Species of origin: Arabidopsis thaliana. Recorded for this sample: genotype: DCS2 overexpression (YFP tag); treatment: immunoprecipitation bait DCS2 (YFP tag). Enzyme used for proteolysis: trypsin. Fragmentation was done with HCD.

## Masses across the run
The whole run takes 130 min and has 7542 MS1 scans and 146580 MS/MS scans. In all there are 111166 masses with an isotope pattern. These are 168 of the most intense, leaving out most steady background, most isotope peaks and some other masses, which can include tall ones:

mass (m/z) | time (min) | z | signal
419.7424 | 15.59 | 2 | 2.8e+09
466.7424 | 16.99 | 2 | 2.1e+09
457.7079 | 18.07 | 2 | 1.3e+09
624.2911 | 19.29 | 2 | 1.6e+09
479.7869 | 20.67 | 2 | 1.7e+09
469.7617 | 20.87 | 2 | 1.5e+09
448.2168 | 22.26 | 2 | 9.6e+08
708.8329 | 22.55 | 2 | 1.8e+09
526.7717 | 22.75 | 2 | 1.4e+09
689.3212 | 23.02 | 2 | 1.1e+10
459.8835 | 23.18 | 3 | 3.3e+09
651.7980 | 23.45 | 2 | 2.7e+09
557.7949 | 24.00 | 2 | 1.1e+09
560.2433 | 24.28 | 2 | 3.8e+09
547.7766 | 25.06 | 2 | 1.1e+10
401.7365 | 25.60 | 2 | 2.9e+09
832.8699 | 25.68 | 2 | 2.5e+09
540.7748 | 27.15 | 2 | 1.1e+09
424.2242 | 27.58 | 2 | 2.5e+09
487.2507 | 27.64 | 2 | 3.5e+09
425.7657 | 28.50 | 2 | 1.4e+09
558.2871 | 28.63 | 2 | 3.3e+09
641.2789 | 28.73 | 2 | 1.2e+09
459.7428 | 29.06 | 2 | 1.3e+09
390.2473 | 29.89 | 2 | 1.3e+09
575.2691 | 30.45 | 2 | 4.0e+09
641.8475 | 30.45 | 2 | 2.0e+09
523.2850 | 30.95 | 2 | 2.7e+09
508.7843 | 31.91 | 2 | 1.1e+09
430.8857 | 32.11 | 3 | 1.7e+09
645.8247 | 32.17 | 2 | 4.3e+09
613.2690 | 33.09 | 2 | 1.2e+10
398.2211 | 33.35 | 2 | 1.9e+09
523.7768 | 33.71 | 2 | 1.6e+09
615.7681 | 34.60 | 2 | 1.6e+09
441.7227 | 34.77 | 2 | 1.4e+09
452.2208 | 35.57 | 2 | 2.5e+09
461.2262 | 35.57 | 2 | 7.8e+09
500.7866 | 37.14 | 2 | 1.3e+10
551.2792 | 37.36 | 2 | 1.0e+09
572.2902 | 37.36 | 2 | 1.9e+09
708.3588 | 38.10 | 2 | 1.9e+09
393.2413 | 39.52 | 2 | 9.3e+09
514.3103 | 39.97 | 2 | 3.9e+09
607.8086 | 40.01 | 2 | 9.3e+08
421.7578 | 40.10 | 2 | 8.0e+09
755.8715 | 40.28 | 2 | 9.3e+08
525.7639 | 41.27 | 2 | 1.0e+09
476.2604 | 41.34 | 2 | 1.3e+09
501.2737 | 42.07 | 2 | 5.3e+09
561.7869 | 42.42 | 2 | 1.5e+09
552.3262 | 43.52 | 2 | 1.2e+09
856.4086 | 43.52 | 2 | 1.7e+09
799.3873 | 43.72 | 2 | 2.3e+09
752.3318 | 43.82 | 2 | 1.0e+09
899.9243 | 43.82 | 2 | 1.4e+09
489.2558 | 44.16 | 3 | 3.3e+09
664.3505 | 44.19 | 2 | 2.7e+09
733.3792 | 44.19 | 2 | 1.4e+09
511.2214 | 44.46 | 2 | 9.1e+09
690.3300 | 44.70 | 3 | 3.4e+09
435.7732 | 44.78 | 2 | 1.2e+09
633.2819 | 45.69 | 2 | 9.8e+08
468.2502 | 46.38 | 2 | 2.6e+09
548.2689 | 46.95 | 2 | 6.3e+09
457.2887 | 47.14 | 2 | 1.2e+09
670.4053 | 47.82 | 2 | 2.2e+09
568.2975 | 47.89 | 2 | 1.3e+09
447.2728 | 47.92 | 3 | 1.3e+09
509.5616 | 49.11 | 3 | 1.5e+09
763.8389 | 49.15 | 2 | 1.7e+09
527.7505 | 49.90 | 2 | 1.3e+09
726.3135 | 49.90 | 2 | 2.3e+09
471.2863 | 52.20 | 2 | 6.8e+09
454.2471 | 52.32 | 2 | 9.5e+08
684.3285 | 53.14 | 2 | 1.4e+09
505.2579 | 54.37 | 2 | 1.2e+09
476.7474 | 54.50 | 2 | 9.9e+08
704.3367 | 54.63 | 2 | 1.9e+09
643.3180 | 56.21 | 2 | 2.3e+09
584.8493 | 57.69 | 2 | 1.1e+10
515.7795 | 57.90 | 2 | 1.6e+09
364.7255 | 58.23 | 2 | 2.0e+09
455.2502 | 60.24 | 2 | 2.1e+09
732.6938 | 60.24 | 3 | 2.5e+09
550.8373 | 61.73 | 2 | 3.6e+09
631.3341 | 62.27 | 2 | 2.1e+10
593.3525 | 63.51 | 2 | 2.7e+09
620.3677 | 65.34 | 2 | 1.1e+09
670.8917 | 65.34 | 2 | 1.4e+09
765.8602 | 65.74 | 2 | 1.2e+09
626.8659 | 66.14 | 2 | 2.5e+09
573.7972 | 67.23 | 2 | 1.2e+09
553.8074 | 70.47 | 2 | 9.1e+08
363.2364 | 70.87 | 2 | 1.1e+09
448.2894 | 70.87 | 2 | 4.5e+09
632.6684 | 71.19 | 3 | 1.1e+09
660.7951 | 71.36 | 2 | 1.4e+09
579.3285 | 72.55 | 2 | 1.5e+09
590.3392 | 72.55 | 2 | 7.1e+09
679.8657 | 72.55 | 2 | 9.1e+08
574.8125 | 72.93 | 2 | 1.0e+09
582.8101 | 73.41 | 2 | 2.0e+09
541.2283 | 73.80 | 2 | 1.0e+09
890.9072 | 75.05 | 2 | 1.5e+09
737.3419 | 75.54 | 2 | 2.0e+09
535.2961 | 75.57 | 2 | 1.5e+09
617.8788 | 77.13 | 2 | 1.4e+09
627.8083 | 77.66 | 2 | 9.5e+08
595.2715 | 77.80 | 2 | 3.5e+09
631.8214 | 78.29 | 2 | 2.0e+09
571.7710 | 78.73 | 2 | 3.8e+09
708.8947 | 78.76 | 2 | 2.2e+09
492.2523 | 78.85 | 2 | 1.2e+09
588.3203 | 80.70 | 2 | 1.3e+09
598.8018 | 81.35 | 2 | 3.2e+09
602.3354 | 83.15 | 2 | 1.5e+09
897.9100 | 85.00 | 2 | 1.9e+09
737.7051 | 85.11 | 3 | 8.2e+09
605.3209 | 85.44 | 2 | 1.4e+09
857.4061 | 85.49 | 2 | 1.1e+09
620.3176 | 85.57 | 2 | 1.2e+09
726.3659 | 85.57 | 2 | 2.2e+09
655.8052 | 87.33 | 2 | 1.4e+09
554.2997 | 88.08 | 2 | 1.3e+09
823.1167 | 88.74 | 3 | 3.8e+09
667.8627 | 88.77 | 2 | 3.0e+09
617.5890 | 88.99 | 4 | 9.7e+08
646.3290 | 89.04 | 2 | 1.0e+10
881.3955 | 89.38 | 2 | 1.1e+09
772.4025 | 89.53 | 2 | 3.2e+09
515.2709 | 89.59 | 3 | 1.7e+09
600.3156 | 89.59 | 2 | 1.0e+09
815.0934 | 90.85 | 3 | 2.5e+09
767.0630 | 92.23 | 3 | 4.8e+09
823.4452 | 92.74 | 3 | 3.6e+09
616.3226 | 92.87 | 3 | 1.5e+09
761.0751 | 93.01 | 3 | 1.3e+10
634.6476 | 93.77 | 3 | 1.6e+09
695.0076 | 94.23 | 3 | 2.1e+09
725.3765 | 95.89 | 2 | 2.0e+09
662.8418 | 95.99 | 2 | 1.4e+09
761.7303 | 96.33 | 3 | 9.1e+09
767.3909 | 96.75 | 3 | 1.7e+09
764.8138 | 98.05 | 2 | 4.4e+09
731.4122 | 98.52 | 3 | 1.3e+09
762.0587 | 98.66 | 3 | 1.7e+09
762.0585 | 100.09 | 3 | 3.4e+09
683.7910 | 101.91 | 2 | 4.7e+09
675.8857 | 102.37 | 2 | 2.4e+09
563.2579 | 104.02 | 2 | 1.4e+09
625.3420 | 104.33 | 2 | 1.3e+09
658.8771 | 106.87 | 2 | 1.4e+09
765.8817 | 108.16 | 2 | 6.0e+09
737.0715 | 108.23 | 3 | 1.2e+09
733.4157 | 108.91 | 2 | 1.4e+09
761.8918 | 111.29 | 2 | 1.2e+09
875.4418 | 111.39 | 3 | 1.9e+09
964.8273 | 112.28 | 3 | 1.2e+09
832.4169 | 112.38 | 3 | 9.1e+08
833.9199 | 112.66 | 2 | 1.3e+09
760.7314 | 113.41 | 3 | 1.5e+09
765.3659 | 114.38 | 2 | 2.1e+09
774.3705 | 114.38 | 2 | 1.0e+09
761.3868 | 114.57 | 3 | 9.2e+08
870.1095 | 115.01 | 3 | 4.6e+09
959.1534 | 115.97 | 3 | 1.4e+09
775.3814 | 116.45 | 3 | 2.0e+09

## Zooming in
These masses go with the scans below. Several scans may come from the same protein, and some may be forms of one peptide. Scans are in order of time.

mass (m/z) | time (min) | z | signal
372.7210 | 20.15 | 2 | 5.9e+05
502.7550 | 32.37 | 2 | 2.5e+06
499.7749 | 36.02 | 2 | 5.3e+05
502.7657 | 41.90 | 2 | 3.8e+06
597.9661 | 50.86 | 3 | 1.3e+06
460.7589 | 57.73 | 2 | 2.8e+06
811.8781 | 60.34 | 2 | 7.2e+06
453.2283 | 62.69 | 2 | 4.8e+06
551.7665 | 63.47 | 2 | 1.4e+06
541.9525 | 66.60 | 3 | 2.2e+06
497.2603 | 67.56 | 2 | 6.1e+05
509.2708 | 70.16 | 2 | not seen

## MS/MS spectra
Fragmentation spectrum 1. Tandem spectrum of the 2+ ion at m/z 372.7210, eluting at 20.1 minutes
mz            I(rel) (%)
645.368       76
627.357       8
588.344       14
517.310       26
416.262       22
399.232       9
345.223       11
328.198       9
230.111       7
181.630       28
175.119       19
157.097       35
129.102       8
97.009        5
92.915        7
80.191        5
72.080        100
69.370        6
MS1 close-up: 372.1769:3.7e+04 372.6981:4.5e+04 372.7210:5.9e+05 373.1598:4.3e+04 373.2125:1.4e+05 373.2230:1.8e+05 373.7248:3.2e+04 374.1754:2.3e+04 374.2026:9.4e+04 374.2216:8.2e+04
What each peak is: [(72.080, "immonium V"), (129.102, "a(2)"), (157.097, "b(2)"), (175.119, "y(1)"), (230.111, "internal GAT"), (328.198, "y(3)-NH3"), (345.223, "y(3)"), (399.232, "y(4)-NH3"), (416.262, "y(4)"), (517.310, "y(5)"), (588.344, "y(6)"), (627.357, "y(7)-H2O"), (645.368, "y(7)")]
Proposed sequence: VGATAGLR (confidence 99%)

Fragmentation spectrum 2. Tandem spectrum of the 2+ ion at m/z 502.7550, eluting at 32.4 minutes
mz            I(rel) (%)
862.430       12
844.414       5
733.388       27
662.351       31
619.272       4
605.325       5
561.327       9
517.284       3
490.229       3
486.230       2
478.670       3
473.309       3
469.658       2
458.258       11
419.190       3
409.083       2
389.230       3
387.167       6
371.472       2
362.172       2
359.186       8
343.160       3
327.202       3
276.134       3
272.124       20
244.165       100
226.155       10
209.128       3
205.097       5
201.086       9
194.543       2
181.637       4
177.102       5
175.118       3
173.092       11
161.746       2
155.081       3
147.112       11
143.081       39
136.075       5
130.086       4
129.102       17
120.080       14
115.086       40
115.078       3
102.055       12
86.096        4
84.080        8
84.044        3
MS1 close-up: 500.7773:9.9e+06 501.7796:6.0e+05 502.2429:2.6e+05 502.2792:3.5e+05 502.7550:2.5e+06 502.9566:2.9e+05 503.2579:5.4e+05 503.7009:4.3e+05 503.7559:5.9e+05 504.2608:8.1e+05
What each peak is: [(84.044, "immonium E-H2O"), (84.080, "immonium K-NH3"), (102.055, "immonium E"), (115.086, "a(2)"), (120.080, "immonium F"), (129.102, "y(1)-H2O"), (130.086, "y(1)-NH3"), (143.081, "b(2)"), (147.112, "y(1)"), (173.092, "internal AE-CO"), (177.102, "internal GF-CO"), (201.086, "internal AE"), (205.097, "internal GF"), (226.155, "y(2)-H2O"), (244.165, "y(2)"), (272.124, "b(3)"), (276.134, "internal AGF"), (343.160, "b(4)"), (359.186, "y(3)"), (362.172, "internal FVD"), (419.190, "internal GFVD"), (458.258, "y(4)"), (605.325, "y(5)"), (662.351, "y(6)"), (733.388, "y(7)"), (844.414, "y(8)-H2O"), (862.430, "y(8)")]
Proposed sequence: AAEAGFVDPK (confidence 99%)

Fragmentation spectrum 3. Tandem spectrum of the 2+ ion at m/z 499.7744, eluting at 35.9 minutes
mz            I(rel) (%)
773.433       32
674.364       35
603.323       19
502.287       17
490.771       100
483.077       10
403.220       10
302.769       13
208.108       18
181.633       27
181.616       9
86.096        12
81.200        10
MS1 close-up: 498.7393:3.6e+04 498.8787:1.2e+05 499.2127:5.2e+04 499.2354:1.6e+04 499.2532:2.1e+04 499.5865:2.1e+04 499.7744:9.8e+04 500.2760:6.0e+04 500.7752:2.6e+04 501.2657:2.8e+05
What each peak is: [(208.108, "b(2)-H2O"), (490.771, "p-H2O++"), (502.287, "y(4)"), (603.323, "y(5)"), (674.364, "y(6)"), (773.433, "y(7)")]
Proposed sequence: QPVATVRPM (confidence 99%)

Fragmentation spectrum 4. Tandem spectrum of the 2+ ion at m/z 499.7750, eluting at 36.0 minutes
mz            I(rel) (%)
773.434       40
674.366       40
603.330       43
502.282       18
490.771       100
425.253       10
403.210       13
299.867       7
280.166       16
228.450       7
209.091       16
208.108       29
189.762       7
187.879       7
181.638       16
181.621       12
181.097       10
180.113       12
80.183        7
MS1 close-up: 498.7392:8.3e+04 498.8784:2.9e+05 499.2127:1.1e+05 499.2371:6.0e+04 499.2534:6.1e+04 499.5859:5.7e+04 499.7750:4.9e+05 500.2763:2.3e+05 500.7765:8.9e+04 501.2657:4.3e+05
Same precursor as scan 3 and at about the same time. The peaks in common include that scan's y(4), y(5), y(6) and y(7).
What each peak is: [(208.108, "b(2)-H2O"), (209.091, "b(2)-NH3"), (403.210, "y(3)"), (425.253, "b(8)++"), (490.771, "p-H2O++"), (502.282, "y(4)"), (603.330, "y(5)"), (674.366, "y(6)"), (773.434, "y(7)")]
Proposed sequence: QPVATVRPM (confidence 99%)

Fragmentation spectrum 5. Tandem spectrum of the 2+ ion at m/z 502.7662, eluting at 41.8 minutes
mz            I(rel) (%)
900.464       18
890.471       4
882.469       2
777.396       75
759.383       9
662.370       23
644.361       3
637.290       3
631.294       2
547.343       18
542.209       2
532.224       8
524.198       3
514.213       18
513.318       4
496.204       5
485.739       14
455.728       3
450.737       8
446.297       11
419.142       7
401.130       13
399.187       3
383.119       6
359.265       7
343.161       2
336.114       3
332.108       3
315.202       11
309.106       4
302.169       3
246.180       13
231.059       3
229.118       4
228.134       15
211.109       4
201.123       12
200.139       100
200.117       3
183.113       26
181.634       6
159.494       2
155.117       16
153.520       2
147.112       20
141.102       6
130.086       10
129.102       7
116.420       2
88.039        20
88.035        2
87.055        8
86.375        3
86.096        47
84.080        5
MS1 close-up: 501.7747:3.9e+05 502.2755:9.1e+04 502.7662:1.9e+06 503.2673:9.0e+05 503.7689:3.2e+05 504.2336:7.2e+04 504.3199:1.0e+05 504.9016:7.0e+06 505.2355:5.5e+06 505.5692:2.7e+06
What each peak is: [(84.080, "immonium K-NH3"), (86.096, "immonium L/I"), (87.055, "a(1)"), (88.039, "immonium D"), (129.102, "y(1)-H2O"), (130.086, "y(1)-NH3"), (147.112, "y(1)"), (183.113, "internal SL-H2O"), (200.139, "a(2)"), (201.123, "internal SL"), (211.109, "b(2)-NH3"), (228.134, "b(2)"), (229.118, "internal LD"), (231.059, "internal DD"), (246.180, "y(2)"), (302.169, "internal TSL"), (332.108, "internal DDT"), (343.161, "b(3)"), (359.265, "y(3)"), (419.142, "internal DDTS"), (446.297, "y(4)"), (542.209, "b(5)-NH3"), (547.343, "y(5)"), (644.361, "y(6)-H2O"), (662.370, "y(6)"), (759.383, "y(7)-H2O"), (777.396, "y(7)")]
Proposed sequence: NLDDTSLVK (confidence 99%)

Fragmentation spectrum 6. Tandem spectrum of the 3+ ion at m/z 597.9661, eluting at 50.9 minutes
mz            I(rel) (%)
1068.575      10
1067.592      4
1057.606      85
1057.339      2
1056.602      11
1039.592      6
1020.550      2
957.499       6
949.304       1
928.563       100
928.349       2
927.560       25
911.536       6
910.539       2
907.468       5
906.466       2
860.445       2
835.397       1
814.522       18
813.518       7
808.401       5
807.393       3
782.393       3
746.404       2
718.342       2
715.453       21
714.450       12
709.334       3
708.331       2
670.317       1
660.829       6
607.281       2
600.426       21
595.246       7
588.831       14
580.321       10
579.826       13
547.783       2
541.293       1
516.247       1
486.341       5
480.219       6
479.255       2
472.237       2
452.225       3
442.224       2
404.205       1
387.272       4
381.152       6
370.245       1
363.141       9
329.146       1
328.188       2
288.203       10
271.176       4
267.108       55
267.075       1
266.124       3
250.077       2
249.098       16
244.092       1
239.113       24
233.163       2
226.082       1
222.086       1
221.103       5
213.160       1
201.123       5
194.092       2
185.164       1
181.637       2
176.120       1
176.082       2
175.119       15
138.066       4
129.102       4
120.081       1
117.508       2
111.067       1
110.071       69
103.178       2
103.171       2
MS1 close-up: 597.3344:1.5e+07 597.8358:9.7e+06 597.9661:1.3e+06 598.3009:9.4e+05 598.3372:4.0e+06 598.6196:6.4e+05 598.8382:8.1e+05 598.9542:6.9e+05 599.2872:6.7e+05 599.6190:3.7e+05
What each peak is: [(110.071, "immonium H"), (175.119, "y(1)"), (176.120, "y(1) iso1"), (201.123, "a(2)"), (271.176, "y(2)-NH3"), (288.203, "y(2)"), (472.237, "b(4)"), (479.255, "y(8)++"), (547.783, "y(9)++"), (660.829, "y(11)++"), (709.334, "y(12)-H2O++"), (718.342, "y(12)++"), (746.404, "y(6)"), (782.393, "y(13)++"), (835.397, "b(7)"), (860.445, "y(7)"), (957.499, "y(8)")]
Proposed sequence: DIKDPEHPNTLEDLR (confidence 99%)

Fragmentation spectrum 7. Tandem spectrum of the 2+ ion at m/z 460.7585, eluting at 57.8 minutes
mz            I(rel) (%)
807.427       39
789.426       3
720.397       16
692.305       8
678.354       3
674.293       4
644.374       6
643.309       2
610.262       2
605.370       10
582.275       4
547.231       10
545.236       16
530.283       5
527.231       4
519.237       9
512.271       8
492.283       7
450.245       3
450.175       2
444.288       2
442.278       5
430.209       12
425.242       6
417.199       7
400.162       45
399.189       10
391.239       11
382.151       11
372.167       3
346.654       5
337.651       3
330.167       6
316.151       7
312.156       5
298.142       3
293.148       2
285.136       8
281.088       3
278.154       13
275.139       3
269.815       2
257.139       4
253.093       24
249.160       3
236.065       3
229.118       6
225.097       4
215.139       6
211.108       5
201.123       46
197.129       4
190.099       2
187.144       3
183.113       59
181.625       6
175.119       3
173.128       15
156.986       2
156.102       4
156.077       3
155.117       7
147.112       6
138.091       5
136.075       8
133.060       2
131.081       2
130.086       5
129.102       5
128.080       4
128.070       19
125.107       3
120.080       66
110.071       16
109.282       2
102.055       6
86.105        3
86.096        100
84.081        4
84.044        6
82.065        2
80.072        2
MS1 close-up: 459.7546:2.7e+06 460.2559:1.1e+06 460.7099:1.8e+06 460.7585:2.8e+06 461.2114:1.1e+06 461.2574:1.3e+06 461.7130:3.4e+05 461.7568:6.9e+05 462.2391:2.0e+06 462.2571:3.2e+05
What each peak is: [(84.081, "immonium K-NH3"), (86.096, "immonium L/I"), (129.102, "y(1)-H2O"), (130.086, "y(1)-NH3"), (147.112, "y(1)"), (173.128, "a(2)"), (183.113, "b(2)-H2O"), (187.144, "internal LT-CO"), (197.129, "internal LT-H2O"), (201.123, "b(2)"), (215.139, "internal LT"), (229.118, "internal DL"), (278.154, "y(2)"), (298.142, "b(3)-H2O"), (312.156, "internal DLT-H2O"), (316.151, "b(3)"), (330.167, "internal DLT"), (391.239, "y(3)"), (417.199, "internal SDLT"), (492.283, "y(4)"), (512.271, "b(5)-H2O"), (530.283, "b(5)"), (605.370, "y(5)"), (720.397, "y(6)"), (789.426, "y(7)-H2O"), (807.427, "y(7)")]
Proposed sequence: LSDLTLMK (confidence 99%)

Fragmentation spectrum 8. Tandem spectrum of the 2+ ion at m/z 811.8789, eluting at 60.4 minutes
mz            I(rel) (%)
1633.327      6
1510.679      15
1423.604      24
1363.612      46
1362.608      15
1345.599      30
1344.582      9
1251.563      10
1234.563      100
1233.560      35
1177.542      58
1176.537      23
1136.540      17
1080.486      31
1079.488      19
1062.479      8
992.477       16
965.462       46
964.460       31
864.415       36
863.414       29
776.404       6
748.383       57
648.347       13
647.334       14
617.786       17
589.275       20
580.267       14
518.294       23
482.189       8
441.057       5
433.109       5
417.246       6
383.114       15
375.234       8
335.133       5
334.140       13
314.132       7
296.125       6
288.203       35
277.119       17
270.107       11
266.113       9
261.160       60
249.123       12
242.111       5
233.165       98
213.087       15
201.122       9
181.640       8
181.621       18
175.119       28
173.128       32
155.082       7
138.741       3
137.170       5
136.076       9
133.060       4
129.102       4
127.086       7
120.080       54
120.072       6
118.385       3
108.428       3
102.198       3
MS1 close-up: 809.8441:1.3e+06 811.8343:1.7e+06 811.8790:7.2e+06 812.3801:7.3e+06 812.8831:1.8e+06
What each peak is: [(120.080, "immonium F"), (127.086, "internal GP-CO"), (155.082, "internal GP"), (175.119, "y(1)"), (213.087, "internal PD"), (233.165, "a(2)"), (249.123, "internal FE-CO"), (261.160, "b(2)"), (270.107, "internal GPD"), (277.119, "internal FE"), (288.203, "y(2)"), (334.140, "internal FEG"), (417.246, "y(3)"), (518.294, "y(4)"), (580.267, "y(10)-NH3++"), (647.334, "y(5)"), (748.383, "y(6)"), (863.414, "y(7)"), (964.460, "y(8)"), (1079.488, "y(9)"), (1176.537, "y(10)"), (1233.560, "y(11)"), (1344.582, "y(12)-H2O"), (1362.608, "y(12)")]
Proposed sequence: IFEGPDTDTETEIR (confidence 99%)

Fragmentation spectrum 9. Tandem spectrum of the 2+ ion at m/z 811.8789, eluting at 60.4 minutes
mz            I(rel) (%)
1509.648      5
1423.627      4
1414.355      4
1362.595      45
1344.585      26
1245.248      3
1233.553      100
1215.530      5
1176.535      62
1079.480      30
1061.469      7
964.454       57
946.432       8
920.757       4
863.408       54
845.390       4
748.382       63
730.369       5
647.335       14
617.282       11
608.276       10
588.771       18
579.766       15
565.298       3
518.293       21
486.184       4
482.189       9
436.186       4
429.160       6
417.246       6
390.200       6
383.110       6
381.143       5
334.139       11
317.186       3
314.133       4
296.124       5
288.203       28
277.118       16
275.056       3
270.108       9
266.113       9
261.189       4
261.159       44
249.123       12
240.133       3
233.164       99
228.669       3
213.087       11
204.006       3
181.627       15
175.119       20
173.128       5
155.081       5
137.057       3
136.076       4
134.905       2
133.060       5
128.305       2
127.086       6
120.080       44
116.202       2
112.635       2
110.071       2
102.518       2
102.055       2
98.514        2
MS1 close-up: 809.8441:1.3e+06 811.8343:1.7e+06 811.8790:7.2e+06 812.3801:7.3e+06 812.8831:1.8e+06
Same precursor as scan 8 and at about the same time. Recurring here: that scan's y(5), y(6), y(7), y(8), y(9), y(10), y(11) and y(12).
What each peak is: [(102.055, "immonium E"), (120.080, "immonium F"), (127.086, "internal GP-CO"), (155.081, "internal GP"), (175.119, "y(1)"), (213.087, "internal PD"), (233.164, "a(2)"), (249.123, "internal FE-CO"), (261.159, "b(2)"), (270.108, "internal GPD"), (277.118, "internal FE"), (288.203, "y(2)"), (296.124, "internal PDT-H2O"), (314.133, "internal PDT"), (334.139, "internal FEG"), (390.200, "b(3)"), (417.246, "y(3)"), (429.160, "internal PDTD"), (518.293, "y(4)"), (579.766, "y(10)-H2O++"), (588.771, "y(10)++"), (608.276, "y(11)-H2O++"), (617.282, "y(11)++"), (647.335, "y(5)"), (730.369, "y(6)-H2O"), (748.382, "y(6)"), (845.390, "y(7)-H2O"), (863.408, "y(7)"), (964.454, "y(8)"), (1061.469, "y(9)-H2O"), (1079.480, "y(9)"), (1176.535, "y(10)"), (1233.553, "y(11)"), (1344.585, "y(12)-H2O"), (1362.595, "y(12)")]
Proposed sequence: IFEGPDTDTETEIR (confidence 99%)

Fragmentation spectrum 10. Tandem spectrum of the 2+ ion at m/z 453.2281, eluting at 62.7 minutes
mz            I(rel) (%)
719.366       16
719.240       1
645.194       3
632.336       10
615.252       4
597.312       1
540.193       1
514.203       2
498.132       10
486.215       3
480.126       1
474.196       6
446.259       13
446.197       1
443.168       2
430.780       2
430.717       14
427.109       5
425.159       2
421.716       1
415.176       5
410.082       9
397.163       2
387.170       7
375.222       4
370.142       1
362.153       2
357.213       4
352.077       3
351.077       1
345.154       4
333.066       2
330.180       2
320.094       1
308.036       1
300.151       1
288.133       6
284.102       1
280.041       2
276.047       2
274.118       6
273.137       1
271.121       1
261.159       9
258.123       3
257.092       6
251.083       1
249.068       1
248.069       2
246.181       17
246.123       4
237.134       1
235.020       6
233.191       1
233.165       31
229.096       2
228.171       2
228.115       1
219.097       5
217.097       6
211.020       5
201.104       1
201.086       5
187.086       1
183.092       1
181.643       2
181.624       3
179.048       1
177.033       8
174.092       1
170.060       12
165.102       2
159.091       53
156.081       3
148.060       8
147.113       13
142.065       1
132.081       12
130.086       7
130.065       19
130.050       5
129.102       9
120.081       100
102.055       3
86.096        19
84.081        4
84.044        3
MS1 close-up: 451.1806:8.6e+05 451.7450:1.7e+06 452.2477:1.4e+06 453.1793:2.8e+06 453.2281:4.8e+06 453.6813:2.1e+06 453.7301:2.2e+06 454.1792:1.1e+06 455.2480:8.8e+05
What each peak is: [(84.044, "immonium E-H2O"), (84.081, "immonium K-NH3"), (102.055, "immonium E"), (129.102, "y(1)-H2O"), (130.086, "y(1)-NH3"), (147.113, "y(1)"), (159.091, "immonium W"), (228.171, "y(2)-H2O"), (246.123, "a(2)"), (246.181, "y(2)"), (274.118, "b(2)"), (300.151, "internal AEV"), (345.154, "internal SWA"), (357.213, "y(3)-H2O"), (375.222, "y(3)"), (446.259, "y(4)"), (474.196, "internal SWAE"), (632.336, "y(5)"), (719.366, "y(6)")]
Proposed sequence: WSWAEVK (confidence 99%)

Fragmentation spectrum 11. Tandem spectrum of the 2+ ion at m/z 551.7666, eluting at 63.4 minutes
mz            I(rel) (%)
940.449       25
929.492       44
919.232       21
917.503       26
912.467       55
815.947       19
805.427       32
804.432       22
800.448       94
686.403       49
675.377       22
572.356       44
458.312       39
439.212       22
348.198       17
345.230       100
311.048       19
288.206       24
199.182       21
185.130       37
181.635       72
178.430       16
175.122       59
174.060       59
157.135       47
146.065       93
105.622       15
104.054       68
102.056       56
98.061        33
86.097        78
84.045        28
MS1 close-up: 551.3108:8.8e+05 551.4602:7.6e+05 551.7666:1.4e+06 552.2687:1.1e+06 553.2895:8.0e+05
What each peak is: [(84.045, "immonium E-H2O"), (86.097, "immonium L/I"), (102.056, "immonium E"), (104.054, "immonium M"), (146.065, "a(1)"), (174.060, "b(1)"), (175.122, "y(1)"), (288.206, "y(2)"), (345.230, "y(3)"), (458.312, "y(4)"), (572.356, "y(5)"), (686.403, "y(6)"), (800.448, "y(7)"), (912.467, "y(8)-NH3"), (929.492, "y(8)")]
Proposed sequence: [Acetyl]-MENNNLGLR (confidence 99%)

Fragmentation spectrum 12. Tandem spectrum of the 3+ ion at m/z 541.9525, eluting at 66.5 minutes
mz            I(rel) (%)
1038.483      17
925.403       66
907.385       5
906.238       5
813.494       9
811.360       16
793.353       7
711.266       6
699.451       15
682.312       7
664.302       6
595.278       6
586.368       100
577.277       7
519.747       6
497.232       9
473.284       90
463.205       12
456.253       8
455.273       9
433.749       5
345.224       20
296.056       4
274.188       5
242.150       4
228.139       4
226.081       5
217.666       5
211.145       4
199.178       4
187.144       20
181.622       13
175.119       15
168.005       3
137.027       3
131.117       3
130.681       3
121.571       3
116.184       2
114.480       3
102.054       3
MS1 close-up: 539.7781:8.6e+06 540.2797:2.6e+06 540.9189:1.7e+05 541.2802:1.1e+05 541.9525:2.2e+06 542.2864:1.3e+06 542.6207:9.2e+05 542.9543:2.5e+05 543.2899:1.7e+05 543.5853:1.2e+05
What each peak is: [(102.054, "immonium E"), (175.119, "y(1)"), (187.144, "a(2)"), (242.150, "internal LQ"), (274.188, "y(2)"), (345.224, "y(3)"), (455.273, "y(4)-H2O"), (456.253, "y(4)-NH3"), (463.205, "b(9)++"), (473.284, "y(4)"), (519.747, "b(10)++"), (577.277, "b(6)-H2O"), (586.368, "y(5)"), (595.278, "b(6)"), (664.302, "b(7)-H2O"), (682.312, "b(7)"), (699.451, "y(6)"), (793.353, "b(8)-H2O"), (811.360, "b(8)"), (813.494, "y(7)"), (907.385, "b(9)-H2O"), (925.403, "b(9)"), (1038.483, "b(10)")]
Proposed sequence: TLGHDASENILQAVR (confidence 99%)

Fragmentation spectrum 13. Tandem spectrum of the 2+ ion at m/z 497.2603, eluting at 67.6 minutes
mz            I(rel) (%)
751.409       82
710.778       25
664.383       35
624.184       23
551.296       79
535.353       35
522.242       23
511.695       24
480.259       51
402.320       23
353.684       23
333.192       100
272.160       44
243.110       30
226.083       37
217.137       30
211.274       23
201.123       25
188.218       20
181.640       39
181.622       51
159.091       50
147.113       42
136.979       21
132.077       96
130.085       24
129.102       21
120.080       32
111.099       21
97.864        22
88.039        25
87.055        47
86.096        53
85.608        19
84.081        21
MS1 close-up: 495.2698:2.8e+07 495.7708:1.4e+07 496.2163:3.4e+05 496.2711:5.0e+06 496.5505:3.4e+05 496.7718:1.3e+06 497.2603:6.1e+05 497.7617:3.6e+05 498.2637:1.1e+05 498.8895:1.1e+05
What each peak is: [(84.081, "immonium K-NH3"), (86.096, "immonium L/I"), (87.055, "a(1)"), (120.080, "immonium F"), (129.102, "y(1)-H2O"), (130.085, "y(1)-NH3"), (147.113, "y(1)"), (159.091, "immonium W"), (201.123, "internal SL"), (226.083, "b(2)-NH3"), (243.110, "b(2)"), (272.160, "internal SLA"), (333.192, "y(2)"), (480.259, "y(3)"), (551.296, "y(4)"), (664.383, "y(5)"), (751.409, "y(6)")]
Proposed sequence: NQSLAFWK (confidence 99%)

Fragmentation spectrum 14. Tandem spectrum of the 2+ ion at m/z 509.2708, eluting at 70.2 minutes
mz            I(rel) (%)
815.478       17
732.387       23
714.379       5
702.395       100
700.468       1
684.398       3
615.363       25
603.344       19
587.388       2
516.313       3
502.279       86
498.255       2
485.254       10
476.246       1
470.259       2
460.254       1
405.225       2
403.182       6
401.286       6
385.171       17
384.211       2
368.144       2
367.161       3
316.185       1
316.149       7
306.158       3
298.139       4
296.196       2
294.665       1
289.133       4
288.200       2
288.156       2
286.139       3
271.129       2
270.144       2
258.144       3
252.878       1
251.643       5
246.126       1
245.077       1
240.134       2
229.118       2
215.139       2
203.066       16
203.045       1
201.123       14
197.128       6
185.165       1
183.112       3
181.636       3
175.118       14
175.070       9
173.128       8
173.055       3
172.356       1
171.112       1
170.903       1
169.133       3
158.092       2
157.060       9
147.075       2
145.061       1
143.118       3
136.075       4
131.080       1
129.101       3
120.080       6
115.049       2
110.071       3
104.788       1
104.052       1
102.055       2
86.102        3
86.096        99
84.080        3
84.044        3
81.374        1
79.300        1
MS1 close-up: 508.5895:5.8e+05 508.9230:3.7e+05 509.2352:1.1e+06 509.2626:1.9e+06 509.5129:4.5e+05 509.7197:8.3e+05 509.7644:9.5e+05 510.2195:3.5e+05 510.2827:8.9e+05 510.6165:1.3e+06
What each peak is: [(86.096, "immonium L/I"), (104.052, "immonium M"), (158.092, "y(1)-NH3"), (169.133, "internal PV-CO"), (173.128, "internal IS-CO"), (175.070, "a(2)"), (175.118, "y(1)"), (183.112, "internal IS-H2O"), (197.128, "internal PV"), (201.123, "internal IS"), (203.066, "b(2)"), (229.118, "internal DI"), (251.643, "y(4)++"), (288.156, "a(3)"), (289.133, "y(2)-NH3"), (298.139, "b(3)-H2O"), (306.158, "y(2)"), (316.149, "b(3)"), (385.171, "b(4)-H2O"), (403.182, "b(4)"), (405.225, "y(3)"), (485.254, "y(4)-NH3"), (498.255, "b(5)-H2O"), (502.279, "y(4)"), (615.363, "y(5)"), (702.395, "y(6)"), (815.478, "y(7)")]
Proposed sequence: SDISLPVMR (confidence 99%)

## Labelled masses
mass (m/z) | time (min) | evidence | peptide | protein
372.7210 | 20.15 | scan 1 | VGATAGLR | APY2 (or a close relative)
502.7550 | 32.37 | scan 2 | AAEAGFVDPK | APY2
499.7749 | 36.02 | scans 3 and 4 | QPVATVRPM | APY2
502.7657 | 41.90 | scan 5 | NLDDTSLVK | SPK1
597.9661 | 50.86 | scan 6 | DIKDPEHPNTLEDLR | AE7
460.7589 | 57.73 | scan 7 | LSDLTLMK | SPK1
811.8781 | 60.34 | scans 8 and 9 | IFEGPDTDTETEIR | SPK1
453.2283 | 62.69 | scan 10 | WSWAEVK | SPK1
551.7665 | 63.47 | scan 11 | [Acetyl]-MENNNLGLR | SPK1
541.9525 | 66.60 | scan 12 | TLGHDASENILQAVR | APY2
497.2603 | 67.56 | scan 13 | NQSLAFWK | SPK1
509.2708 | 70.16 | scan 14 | SDISLPVMR | SPK1

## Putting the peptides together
- Scans 1, 2, 3, 4 and 12: 4 peptides of Apyrase 2 (APY2, Q9SPM5). These scans cover residues 149-171 and 370-388 of its 472 residues. 1 of the peptides could also come from a close relative.
- Scans 5, 7, 8, 9, 10, 11, 13 and 14: 7 peptides of Guanine nucleotide exchange factor SPIKE 1 (SPK1, Q8SAB7). These scans cover residues 1-9, 70-83, 398-405, 582-590, 995-1003, 1185-1192 and 1334-1340 of its 1830 residues.